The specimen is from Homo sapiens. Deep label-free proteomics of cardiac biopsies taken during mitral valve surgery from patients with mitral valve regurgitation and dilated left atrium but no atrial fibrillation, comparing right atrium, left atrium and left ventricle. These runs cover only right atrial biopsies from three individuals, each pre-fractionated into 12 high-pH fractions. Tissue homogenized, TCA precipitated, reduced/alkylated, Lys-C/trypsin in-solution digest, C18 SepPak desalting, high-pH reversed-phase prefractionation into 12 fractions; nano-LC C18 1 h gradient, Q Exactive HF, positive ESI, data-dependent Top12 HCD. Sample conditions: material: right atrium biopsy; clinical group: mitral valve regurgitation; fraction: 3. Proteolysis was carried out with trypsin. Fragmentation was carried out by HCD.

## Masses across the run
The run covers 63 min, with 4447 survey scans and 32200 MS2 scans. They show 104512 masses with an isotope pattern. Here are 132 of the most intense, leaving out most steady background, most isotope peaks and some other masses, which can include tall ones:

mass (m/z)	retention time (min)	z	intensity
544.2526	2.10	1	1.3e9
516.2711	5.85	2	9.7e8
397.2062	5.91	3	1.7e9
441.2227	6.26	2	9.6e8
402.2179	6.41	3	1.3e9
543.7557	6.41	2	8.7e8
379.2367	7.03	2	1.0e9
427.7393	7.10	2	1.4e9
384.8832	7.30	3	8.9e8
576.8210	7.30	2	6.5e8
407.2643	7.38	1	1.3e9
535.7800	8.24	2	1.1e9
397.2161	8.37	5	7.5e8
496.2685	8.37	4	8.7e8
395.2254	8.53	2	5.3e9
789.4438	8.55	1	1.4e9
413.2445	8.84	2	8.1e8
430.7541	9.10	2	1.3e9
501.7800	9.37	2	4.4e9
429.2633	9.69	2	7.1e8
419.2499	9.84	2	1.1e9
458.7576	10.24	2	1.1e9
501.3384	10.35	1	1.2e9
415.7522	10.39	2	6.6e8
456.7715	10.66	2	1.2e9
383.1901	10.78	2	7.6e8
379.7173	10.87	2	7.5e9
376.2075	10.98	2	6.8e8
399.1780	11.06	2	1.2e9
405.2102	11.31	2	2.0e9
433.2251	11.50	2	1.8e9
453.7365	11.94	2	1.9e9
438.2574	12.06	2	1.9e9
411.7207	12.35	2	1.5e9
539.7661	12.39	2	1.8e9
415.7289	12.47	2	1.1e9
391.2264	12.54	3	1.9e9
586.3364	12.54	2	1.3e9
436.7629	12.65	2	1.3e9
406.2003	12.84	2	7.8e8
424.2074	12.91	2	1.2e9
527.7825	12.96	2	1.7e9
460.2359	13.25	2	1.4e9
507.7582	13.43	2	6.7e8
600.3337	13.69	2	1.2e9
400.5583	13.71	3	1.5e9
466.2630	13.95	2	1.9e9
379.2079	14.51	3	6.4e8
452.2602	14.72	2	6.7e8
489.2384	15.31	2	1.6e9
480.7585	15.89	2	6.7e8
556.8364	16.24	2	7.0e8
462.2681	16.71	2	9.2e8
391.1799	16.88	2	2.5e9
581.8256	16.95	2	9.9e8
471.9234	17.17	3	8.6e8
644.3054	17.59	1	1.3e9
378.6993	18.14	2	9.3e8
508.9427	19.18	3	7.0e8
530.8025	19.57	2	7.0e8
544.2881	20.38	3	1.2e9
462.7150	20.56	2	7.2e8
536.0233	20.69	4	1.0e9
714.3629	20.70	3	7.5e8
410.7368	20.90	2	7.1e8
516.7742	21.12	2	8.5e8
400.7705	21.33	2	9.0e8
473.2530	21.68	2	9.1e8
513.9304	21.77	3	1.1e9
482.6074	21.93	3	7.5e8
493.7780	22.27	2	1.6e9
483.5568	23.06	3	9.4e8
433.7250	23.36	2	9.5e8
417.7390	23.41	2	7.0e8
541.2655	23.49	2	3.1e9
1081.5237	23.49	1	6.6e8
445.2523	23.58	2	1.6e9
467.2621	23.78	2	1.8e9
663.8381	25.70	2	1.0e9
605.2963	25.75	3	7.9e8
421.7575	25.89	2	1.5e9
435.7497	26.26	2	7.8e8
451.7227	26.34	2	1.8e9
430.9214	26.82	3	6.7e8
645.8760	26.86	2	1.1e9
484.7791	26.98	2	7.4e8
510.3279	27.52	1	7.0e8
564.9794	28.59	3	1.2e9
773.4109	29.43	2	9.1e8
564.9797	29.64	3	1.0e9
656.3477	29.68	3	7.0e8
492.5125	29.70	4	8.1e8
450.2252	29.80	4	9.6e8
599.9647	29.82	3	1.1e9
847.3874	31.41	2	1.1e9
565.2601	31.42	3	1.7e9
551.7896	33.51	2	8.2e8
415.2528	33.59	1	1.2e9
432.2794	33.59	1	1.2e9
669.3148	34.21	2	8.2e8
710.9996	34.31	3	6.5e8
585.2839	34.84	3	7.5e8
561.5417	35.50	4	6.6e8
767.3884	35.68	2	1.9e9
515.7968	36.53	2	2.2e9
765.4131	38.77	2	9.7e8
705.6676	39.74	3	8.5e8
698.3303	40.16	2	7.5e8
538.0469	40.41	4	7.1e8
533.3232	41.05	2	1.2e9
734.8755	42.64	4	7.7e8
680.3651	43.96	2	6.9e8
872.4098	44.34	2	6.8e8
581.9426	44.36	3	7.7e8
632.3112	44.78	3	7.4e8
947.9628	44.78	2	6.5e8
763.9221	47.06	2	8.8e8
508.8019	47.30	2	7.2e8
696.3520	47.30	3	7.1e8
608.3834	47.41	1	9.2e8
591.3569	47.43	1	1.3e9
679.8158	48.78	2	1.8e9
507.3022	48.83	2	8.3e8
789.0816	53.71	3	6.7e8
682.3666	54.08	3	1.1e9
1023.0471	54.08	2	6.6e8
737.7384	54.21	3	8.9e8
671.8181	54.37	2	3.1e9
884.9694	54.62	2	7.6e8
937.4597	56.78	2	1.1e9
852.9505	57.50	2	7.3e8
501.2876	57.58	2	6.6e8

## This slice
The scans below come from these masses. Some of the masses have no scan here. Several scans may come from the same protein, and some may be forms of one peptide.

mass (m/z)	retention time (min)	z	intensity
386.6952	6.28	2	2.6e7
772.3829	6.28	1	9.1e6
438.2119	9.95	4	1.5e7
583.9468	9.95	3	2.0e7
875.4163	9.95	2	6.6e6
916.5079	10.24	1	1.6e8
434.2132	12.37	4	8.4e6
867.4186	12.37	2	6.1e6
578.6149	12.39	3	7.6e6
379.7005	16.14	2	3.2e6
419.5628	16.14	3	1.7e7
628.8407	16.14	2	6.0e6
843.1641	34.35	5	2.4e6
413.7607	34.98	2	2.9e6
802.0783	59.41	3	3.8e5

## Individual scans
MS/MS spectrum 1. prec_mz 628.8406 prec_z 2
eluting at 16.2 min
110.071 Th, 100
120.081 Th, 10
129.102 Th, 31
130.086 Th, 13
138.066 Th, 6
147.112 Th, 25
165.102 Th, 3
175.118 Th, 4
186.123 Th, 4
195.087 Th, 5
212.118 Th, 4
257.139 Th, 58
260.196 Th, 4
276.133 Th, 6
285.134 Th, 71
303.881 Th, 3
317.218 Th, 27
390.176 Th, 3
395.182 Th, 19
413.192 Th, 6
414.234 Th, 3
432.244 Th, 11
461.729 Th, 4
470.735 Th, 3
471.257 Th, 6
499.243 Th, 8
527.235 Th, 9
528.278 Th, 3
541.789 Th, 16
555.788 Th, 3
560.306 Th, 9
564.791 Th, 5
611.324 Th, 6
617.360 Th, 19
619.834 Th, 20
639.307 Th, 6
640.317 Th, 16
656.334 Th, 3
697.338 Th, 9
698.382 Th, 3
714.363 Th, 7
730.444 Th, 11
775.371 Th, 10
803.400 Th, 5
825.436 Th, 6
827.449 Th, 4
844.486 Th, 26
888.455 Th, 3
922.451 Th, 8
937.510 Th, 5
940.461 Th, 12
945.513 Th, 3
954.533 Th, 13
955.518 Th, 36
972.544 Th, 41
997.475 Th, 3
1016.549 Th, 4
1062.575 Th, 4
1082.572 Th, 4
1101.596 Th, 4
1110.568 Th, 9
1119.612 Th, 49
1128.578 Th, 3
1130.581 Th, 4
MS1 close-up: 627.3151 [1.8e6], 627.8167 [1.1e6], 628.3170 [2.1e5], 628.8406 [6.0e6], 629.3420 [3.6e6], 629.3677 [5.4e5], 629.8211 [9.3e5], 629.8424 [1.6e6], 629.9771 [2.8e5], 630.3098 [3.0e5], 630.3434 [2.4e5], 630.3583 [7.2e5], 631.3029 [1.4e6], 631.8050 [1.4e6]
Top candidate: HFQNLGKDGLK
Confidence in the match: confident
Not ruled out: none in contention
From: Afamin (AFM, P43652)
Peak identities: {"immonium H": 110.071, "b2": 285.134, "a2": 257.139, "y10": 1119.612, "y9": 972.544, "y9-17": 955.518, "y1-18": 129.102, "y3": 317.218, "y8": 844.486, "y1": 147.112, "p-18^2+": 619.834, "b3-18": 395.182, "y6": 617.360, "b5": 640.317, "y1-17": 130.086, "y9-18": 954.533, "b8": 940.461, "y7": 730.444, "y4": 432.244, "immonium F": 120.081, "y10^2+": 560.306, "b6": 697.338, "b4": 527.235, "b10": 1110.568, "b9^2+": 499.243, "b8-18": 922.451, "internal-FQ": 276.133, "b7": 825.436, "b3": 413.192, "y2": 260.196, "b8-18^2+": 461.729, "y10-18": 1101.596, "internal-GK": 186.123, "a10": 1082.572, "internal-FQN": 390.176, "y4-18": 414.234, "b9": 997.475, "b10^2+": 555.788, "b8^2+": 470.735}

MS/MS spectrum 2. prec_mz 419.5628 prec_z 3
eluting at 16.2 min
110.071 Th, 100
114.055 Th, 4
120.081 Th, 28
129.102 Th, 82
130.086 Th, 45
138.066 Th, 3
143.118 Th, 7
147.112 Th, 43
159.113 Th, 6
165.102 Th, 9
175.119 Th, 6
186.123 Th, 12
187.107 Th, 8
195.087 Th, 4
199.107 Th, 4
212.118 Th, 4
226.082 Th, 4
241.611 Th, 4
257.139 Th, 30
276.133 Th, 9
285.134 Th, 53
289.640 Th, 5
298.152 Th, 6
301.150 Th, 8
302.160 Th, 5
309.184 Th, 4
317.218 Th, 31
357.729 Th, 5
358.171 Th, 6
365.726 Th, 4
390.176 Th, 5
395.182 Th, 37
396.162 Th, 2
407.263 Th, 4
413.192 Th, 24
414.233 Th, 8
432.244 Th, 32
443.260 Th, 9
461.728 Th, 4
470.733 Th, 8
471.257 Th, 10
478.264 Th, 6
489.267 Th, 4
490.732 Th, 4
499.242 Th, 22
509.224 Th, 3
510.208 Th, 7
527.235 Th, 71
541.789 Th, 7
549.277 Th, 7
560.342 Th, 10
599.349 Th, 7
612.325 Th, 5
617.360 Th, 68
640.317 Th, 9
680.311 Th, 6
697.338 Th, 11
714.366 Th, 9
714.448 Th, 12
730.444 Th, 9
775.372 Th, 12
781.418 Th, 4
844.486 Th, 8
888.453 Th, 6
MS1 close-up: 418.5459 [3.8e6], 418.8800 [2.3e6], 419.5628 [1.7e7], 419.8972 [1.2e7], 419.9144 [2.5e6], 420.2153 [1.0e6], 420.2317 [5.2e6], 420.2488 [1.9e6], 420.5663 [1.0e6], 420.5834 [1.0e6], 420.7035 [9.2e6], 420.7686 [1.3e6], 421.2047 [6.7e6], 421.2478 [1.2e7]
Same neutral mass as scan 1, at another charge and at about the same time. The peaks in common include scan 1's b8^2+, b9^2+, y1, y3, y4, y6, y7 and y8.
Top candidate: HFQNLGKDGLK
Confidence in the match: confident
Not ruled out: none in contention
From: Afamin (AFM, P43652)
Peak identities: {"immonium H": 110.071, "y1-18": 129.102, "b4": 527.235, "y6": 617.360, "b2": 285.134, "y1-17": 130.086, "y1": 147.112, "b3-18": 395.182, "y4": 432.244, "y3": 317.218, "a2": 257.139, "immonium F": 120.081, "b3": 413.192, "b9^2+": 499.242, "internal-GK": 186.123, "b6": 697.338, "y5": 560.342, "b5": 640.317, "internal-FQ": 276.133, "y7": 730.444, "y8": 844.486, "y4-18": 414.233, "internal-GKD": 301.150, "b8^2+": 470.733, "b4-17": 510.208, "y6-18": 599.349, "internal-GKDG": 358.171, "y3^2+": 159.113, "y9-17^2+": 478.264, "b6-17": 680.311, "a5": 612.325, "internal-FQN": 390.176, "b8-18^2+": 461.728, "b9-17^2+": 490.732, "y6^2+": 309.184, "y7^2+": 365.726, "b4-18": 509.224, "b3-17": 396.162}

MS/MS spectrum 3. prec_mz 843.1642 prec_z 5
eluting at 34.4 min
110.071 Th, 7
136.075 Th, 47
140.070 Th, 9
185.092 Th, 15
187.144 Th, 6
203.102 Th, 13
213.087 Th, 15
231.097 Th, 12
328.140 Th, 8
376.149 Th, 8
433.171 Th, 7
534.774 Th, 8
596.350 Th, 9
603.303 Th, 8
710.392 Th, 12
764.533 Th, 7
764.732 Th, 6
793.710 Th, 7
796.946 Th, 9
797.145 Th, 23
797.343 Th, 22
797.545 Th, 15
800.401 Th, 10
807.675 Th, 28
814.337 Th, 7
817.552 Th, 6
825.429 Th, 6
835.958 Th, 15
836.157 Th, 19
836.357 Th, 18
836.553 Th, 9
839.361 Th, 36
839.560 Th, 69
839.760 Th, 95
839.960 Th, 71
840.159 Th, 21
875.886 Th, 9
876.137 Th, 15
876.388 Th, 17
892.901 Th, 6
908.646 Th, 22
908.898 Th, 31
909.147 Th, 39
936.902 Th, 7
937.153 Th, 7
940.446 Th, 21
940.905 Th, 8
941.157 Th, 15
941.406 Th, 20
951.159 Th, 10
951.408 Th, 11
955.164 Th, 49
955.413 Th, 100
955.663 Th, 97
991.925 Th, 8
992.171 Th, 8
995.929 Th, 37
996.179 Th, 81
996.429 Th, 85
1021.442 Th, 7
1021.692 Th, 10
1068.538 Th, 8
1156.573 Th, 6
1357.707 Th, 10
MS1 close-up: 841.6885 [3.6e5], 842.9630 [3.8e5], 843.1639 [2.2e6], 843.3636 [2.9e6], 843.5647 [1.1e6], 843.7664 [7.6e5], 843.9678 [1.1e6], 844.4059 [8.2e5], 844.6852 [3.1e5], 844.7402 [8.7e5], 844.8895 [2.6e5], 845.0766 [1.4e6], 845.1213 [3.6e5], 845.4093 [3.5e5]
Top candidate: not identified

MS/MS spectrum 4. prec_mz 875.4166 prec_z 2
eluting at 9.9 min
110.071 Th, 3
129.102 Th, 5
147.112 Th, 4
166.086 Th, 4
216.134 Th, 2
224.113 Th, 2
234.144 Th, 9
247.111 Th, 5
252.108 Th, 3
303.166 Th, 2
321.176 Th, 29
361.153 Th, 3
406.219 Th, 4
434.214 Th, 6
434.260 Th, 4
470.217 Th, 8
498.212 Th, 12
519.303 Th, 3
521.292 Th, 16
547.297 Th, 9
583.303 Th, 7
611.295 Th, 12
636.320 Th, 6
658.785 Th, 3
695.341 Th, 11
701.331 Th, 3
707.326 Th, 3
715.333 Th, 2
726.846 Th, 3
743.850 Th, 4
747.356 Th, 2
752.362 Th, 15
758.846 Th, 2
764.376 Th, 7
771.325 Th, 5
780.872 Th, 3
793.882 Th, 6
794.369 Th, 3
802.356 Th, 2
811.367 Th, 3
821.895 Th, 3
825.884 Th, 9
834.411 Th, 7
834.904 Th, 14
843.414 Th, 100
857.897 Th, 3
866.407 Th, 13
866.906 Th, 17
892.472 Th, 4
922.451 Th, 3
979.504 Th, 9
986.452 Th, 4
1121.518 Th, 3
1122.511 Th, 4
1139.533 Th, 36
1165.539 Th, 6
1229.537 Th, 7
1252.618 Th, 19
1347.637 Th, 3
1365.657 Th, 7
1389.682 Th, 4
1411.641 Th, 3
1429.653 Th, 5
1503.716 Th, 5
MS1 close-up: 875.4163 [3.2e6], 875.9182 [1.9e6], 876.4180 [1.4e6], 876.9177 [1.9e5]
Top candidate: VM[Oxidation]NHIC[Carbamidomethyl]SKQDSISSK
Confidence in the match: confident
Not ruled out: none in contention
From: Afamin (AFM, P43652)
Peak identities: {"p-64^2+": 843.414, "y10": 1139.533, "y3": 321.176, "y11": 1252.618, "p-17^2+": 866.906, "y5": 521.292, "y13^2+": 752.362, "p-18^2+": 866.407, "b4": 498.212, "b5": 611.295, "y12^2+": 695.341, "y2": 234.144, "y9": 979.504, "b5-64": 547.297, "y14^2+": 825.884, "a4": 470.217, "b10": 1229.537, "a5": 583.303, "y7": 764.376, "b12-64": 1365.657, "b10-64": 1165.539, "y14-64^2+": 793.882, "y6": 636.320, "b4-64": 434.214, "b12": 1429.653, "b6": 771.325, "y13": 1503.716, "y1-18": 129.102, "b2": 247.111, "y12": 1389.682, "y1": 147.112, "y4": 434.260, "y8": 892.472, "b8": 986.452, "y13-17^2+": 743.850, "y10-17": 1122.511, "immonium H": 110.071, "b11^2+": 658.785, "b3": 361.153, "b8-64": 922.451, "y10-18": 1121.518, "internal-NH": 252.108, "b6-64": 707.326, "b12-18": 1411.641, "y2-18": 216.134, "b13^2+": 758.846, "y3-18": 303.166, "internal-NH-28": 224.113, "b12^2+": 715.333, "y7-17": 747.356, "b14^2+": 802.356}

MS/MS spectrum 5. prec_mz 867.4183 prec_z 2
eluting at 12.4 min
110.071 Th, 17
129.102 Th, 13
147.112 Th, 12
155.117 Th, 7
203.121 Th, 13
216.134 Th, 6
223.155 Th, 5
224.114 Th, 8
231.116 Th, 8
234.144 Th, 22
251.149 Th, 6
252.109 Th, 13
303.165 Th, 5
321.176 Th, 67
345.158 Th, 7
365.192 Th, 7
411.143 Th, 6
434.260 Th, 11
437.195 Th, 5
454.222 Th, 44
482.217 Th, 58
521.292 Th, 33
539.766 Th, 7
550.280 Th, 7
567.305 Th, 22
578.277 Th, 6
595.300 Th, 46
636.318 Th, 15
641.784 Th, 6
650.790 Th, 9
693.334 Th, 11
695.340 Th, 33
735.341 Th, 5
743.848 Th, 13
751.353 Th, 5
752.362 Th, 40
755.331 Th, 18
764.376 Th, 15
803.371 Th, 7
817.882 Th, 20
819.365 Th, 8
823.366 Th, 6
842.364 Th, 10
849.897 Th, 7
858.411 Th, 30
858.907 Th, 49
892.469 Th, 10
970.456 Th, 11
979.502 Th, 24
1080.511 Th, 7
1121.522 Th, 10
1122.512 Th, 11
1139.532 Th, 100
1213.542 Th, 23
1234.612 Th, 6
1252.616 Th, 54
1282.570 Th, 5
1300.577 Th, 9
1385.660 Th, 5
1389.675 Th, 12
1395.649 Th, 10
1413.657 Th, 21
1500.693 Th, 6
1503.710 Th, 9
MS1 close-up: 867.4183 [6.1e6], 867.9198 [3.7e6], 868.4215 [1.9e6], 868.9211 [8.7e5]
Compared with scan 4, the neutral mass is about 16.00 Da lighter. Shared peaks include scan 4's y8, y9, y10, y11, y12, y12^2+, y13 and y13^2+. Moved by the same mass: that scan's b2 to 231.116, b3 to 345.158, b4 to 482.217, b5 to 595.300, b6 to 755.331.
Top candidate: VMNHIC[Carbamidomethyl]SKQDSISSK
Confidence in the match: confident
Not ruled out: none in contention
From: Afamin (AFM, P43652)
Peak identities: {"y10": 1139.532, "y3": 321.176, "b4": 482.217, "y11": 1252.616, "p-17^2+": 858.907, "b5": 595.300, "a4": 454.222, "y13^2+": 752.362, "y5": 521.292, "y12^2+": 695.340, "p-18^2+": 858.411, "y9": 979.502, "b10": 1213.542, "y2": 234.144, "a5": 567.305, "b12": 1413.657, "y14^2+": 817.882, "b6": 755.331, "immonium H": 110.071, "y7": 764.376, "y6": 636.318, "a2": 203.121, "internal-NH": 252.109, "y13-17^2+": 743.848, "y1-18": 129.102, "y1": 147.112, "y12": 1389.675, "b8": 970.456, "y10-17": 1122.512, "y4": 434.260, "y10-18": 1121.522, "y8": 892.469, "b12-18": 1395.649, "b7": 842.364, "b11": 1300.577, "b11^2+": 650.790, "y13": 1503.710, "b2": 231.116, "internal-NH-28": 224.114, "internal-NHI": 365.192, "b3": 345.158, "b9-18": 1080.511, "y2-18": 216.134, "internal-HI": 251.149, "b13": 1500.693, "y11-18": 1234.612, "b11-18^2+": 641.784, "b5-17": 578.277, "internal-HI-28": 223.155, "b11-18": 1282.570, "y3-18": 303.165, "a12": 1385.660}

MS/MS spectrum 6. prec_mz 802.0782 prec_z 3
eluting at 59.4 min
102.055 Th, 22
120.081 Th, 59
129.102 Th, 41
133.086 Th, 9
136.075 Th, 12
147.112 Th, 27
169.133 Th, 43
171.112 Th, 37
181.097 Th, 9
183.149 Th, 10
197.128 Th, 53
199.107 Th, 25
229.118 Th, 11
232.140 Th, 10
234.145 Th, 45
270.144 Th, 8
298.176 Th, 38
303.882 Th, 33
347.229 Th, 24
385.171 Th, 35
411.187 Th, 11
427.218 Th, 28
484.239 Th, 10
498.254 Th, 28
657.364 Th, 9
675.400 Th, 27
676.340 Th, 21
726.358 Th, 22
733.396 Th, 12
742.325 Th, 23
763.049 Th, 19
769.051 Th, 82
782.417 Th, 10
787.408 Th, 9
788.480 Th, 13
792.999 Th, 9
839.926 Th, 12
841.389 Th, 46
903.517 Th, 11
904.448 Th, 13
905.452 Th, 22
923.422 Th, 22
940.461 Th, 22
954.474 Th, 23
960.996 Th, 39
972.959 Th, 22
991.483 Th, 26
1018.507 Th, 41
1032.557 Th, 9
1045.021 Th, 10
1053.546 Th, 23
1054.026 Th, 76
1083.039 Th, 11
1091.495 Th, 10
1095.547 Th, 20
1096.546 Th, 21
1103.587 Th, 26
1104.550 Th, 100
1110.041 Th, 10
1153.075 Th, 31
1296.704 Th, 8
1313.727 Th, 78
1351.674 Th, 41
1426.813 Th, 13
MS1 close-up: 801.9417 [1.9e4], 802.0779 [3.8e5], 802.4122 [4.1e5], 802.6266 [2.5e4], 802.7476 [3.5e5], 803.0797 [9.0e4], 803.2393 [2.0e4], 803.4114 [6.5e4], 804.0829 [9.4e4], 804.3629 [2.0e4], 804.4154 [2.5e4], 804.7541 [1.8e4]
Top candidate: unassigned

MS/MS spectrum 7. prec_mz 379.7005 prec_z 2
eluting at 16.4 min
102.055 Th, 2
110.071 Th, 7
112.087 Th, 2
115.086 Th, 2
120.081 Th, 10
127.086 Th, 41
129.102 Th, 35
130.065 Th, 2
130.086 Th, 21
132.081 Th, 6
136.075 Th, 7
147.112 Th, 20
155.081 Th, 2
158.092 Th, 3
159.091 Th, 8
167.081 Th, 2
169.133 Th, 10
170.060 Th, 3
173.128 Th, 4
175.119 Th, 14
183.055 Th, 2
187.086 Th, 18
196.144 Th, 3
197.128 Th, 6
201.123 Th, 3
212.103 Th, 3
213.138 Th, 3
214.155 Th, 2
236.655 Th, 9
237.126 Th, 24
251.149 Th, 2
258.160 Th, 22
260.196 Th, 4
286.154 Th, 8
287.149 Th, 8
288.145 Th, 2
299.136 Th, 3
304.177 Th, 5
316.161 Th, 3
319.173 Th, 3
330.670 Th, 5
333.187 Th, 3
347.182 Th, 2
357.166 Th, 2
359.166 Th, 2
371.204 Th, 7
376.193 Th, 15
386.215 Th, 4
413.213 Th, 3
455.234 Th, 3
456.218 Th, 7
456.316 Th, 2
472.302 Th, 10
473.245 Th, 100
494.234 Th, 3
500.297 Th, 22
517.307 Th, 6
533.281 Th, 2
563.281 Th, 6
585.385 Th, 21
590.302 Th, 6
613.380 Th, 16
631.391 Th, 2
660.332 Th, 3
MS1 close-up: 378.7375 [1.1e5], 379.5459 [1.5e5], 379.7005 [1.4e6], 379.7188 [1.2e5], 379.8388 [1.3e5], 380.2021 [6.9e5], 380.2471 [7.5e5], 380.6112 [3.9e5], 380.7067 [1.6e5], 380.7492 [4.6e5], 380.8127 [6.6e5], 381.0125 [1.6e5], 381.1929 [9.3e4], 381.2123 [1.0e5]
Top candidate: VWPGGSR
Confidence in the match: probable
Not ruled out: none in contention
From: Mth938 domain-containing protein (AAMDC, Q9H7C9)
Peak identities: {"y5": 473.245, "y5^2+": 237.126, "a2": 258.160, "y4": 376.193, "y1": 175.119, "b2": 286.154, "immonium W": 159.091, "y5-17": 456.218, "y1-17": 158.092, "internal-PGGS": 299.136, "y5-18": 455.234, "internal-PGG": 212.103, "y3": 319.173, "y4-17": 359.166, "immonium R-17": 112.087}

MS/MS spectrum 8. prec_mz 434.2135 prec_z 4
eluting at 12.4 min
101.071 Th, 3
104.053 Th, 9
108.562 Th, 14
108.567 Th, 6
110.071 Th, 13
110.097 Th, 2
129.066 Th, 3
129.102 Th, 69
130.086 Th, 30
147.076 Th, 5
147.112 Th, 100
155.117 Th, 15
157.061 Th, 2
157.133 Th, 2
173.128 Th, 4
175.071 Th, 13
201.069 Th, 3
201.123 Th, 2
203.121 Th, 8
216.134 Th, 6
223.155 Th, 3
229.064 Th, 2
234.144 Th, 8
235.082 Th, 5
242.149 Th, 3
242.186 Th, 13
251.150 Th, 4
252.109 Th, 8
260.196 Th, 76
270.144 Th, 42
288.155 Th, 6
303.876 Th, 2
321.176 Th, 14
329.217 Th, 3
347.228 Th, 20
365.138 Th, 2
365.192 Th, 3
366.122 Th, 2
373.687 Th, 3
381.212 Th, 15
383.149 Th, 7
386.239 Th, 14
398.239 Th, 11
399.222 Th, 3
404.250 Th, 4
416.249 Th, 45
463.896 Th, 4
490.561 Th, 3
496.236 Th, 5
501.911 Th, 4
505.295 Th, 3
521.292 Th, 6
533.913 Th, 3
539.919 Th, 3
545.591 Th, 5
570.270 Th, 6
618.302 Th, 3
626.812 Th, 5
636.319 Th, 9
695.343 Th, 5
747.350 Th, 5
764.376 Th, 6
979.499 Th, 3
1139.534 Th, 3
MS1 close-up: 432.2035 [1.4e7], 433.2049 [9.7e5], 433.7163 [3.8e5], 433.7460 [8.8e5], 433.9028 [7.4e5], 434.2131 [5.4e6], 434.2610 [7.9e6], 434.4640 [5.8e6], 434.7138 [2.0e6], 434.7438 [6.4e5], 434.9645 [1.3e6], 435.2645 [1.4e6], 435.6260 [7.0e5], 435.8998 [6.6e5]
The same neutral mass as scan 5, at another charge and at about the same time. Shared peaks include that scan's y2, y3, y5, y6, y7, y9, y10 and y12^2+.
Top candidate: VMNHIC[Carbamidomethyl]SKQDSISSK
Confidence in the match: confident
Not ruled out: none in contention
From: Afamin (AFM, P43652)
Peak identities: {"y1": 147.112, "y1-18": 129.102, "y4-18": 416.249, "internal-SIS-18": 270.144, "y1-17": 130.086, "y3": 321.176, "internal-SS": 175.071, "immonium H": 110.071, "immonium M": 104.053, "y6": 636.319, "y2": 234.144, "internal-NH": 252.109, "a2": 203.121, "internal-MNH": 383.149, "internal-SIS": 288.155, "y10^2+": 570.270, "y7": 764.376, "y5": 521.292, "y2-18": 216.134, "y11^2+": 626.812, "y14^3+": 545.591, "y7-17": 747.350, "internal-SS-28": 147.076, "internal-MNHI": 496.236, "y12^2+": 695.343, "internal-SI-28": 173.128, "y12^3+": 463.896, "y13^3+": 501.911, "internal-HI": 251.150, "immonium Q": 101.071, "internal-HI-28": 223.155, "y10": 1139.534, "y7-18^2+": 373.687, "y9": 979.499, "internal-NHI": 365.192, "y6-18": 618.302, "internal-SS-18": 157.061, "internal-SI": 201.123}

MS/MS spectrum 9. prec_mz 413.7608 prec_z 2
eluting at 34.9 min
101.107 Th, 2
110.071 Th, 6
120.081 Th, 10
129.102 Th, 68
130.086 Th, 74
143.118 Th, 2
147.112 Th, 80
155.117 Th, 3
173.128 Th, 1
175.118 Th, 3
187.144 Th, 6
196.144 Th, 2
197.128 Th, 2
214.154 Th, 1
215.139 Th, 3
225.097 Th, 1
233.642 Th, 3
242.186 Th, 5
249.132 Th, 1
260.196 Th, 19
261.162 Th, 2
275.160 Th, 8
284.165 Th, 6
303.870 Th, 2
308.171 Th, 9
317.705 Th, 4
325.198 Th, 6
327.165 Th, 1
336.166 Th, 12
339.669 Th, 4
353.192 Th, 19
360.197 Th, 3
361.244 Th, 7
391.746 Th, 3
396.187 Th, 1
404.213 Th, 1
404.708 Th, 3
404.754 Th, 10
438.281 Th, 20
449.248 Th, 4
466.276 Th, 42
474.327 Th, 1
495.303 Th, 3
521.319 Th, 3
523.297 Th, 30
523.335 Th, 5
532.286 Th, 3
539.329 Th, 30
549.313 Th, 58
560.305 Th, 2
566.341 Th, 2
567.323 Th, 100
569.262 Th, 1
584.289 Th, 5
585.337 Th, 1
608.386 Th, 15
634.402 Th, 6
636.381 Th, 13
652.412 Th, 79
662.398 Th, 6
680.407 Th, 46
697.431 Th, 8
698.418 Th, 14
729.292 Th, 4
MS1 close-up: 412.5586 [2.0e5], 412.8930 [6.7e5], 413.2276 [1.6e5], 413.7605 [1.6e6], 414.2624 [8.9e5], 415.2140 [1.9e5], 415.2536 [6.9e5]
Top candidate: KVTHTLK
Confidence in the match: likely
Not ruled out: none in contention
From: Stromelysin-1 (MMP3, P08254), if the peptide is right
Peak identities: {"b5": 567.323, "y1": 147.112, "a6": 652.412, "y1-17": 130.086, "y1-18": 129.102, "b5-18": 549.313, "b6": 680.407, "b4": 466.276, "a5": 539.329, "a4": 438.281, "y2": 260.196, "y6": 698.418, "p-18^2+": 404.754, "b5-18^2+": 275.160, "y3": 361.244, "internal-TL-28": 187.144, "immonium H": 110.071, "b6-18": 662.398, "b5^2+": 284.165, "y2-18": 242.186, "b4-17": 449.248, "b4^2+": 233.642, "internal-TL": 215.139, "internal-TL-18": 197.128, "a1": 101.107}

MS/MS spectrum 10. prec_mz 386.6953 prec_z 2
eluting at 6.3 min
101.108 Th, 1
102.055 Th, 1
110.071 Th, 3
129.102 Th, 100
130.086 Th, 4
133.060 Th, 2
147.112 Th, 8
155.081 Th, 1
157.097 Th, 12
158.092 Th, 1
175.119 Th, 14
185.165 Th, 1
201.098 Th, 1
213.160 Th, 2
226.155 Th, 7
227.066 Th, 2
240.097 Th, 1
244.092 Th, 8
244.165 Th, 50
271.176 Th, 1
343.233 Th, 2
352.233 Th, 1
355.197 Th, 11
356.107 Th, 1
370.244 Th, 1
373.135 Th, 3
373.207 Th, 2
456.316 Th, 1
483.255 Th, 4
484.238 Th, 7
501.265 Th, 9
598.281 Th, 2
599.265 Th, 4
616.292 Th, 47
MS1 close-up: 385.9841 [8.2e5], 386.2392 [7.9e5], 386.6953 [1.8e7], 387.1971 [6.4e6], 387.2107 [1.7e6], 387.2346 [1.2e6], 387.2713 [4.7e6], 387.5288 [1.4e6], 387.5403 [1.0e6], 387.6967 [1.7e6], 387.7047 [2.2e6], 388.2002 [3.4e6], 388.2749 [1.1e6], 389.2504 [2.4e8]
Top candidate: GVDQEPK
Confidence in the match: confident
Not ruled out: none in contention
From: Cadherin-13 (CDH13, P55290)
Peak identities: {"a2": 129.102, "y2": 244.165, "y5": 616.292, "b2": 157.097, "y3-18": 355.197, "y4": 501.265, "internal-DQ": 244.092, "y1": 147.112, "y2-18": 226.155, "y4-17": 484.238, "y1-17": 130.086, "y4-18": 483.255, "y5-17": 599.265, "internal-DQE": 373.135, "y3": 373.207, "y5-18": 598.281, "immonium E": 102.055, "immonium K": 101.108}

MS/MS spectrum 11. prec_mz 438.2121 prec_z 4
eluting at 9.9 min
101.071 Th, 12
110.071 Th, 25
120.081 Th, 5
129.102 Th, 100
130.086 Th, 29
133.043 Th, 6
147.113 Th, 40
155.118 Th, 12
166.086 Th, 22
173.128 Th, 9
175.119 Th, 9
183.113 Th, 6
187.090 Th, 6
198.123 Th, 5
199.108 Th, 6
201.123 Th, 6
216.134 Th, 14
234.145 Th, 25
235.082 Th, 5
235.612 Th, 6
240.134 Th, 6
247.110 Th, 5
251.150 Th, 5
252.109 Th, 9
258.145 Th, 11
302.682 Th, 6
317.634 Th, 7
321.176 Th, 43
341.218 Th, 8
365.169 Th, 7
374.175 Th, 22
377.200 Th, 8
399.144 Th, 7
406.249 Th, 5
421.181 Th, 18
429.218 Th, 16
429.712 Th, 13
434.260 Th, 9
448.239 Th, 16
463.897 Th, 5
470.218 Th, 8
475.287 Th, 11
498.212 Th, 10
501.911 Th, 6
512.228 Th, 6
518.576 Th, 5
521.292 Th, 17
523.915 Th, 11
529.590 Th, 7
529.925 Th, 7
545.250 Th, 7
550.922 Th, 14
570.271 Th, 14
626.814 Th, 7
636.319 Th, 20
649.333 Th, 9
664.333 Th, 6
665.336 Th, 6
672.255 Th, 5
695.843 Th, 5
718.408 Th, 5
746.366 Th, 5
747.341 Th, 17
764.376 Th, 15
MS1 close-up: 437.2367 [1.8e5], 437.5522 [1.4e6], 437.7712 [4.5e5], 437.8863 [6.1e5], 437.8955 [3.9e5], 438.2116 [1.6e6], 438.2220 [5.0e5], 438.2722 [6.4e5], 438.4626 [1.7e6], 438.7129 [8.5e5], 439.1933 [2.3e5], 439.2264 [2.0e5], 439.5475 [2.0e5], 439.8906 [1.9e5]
The same neutral mass as scan 4, in a different charge state and at about the same time. Shared peaks include scan 4's b4, y1, y2, y3, y4, y5, y6 and y7.
Top candidate: VM[Oxidation]NHIC[Carbamidomethyl]SKQDSISSK
Confidence in the match: confident
Not ruled out: none in contention
From: Afamin (AFM, P43652)
Peak identities: {"y1-18": 129.102, "y3": 321.176, "y1": 147.113, "y1-17": 130.086, "immonium H": 110.071, "y2": 234.145, "y7-17^2+": 374.175, "y6": 636.319, "y5": 521.292, "y7": 764.376, "y2-18": 216.134, "y14^3+": 550.922, "y10^2+": 570.271, "immonium Q": 101.071, "b4": 498.212, "y4": 434.260, "internal-SI-28": 173.128, "internal-NH": 252.109, "a4": 470.218, "internal-M[Oxidation]NH": 399.144, "y11^2+": 626.814, "internal-M[Oxidation]NHI": 512.228, "b2-64": 183.113, "y13^3+": 501.911, "immonium C(cam)": 133.043, "internal-SI": 201.123, "y12^3+": 463.897, "b2": 247.110, "y7-18": 746.366, "internal-HI": 251.150}

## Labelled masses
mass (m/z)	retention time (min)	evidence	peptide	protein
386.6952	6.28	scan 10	GVDQEPK	CDH13
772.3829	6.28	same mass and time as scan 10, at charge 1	GVDQEPK	CDH13
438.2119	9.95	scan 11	VM[Oxidation]NHIC[Carbamidomethyl]SKQDSISSK	AFM
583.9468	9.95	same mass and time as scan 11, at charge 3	VM[Oxidation]NHIC[Carbamidomethyl]SKQDSISSK	AFM
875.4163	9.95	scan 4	VM[Oxidation]NHIC[Carbamidomethyl]SKQDSISSK	AFM
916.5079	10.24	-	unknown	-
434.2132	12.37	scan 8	VMNHIC[Carbamidomethyl]SKQDSISSK	AFM
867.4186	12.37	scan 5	VMNHIC[Carbamidomethyl]SKQDSISSK	AFM
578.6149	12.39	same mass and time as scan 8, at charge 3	VMNHIC[Carbamidomethyl]SKQDSISSK	AFM
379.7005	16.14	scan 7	VWPGGSR	AAMDC
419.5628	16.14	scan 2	HFQNLGKDGLK	AFM
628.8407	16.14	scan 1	HFQNLGKDGLK	AFM
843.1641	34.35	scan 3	unknown	-
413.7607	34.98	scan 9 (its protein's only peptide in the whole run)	KVTHTLK (uncertain)	MMP3, if the peptide is right (rests on one peptide)
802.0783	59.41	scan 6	unknown	-

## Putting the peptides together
- Scans 1, 2, 4, 5, 8 and 11: 2 peptides of Afamin (AFM, P43652). These scans cover residues 284-298 and 418-428 of its 599 residues.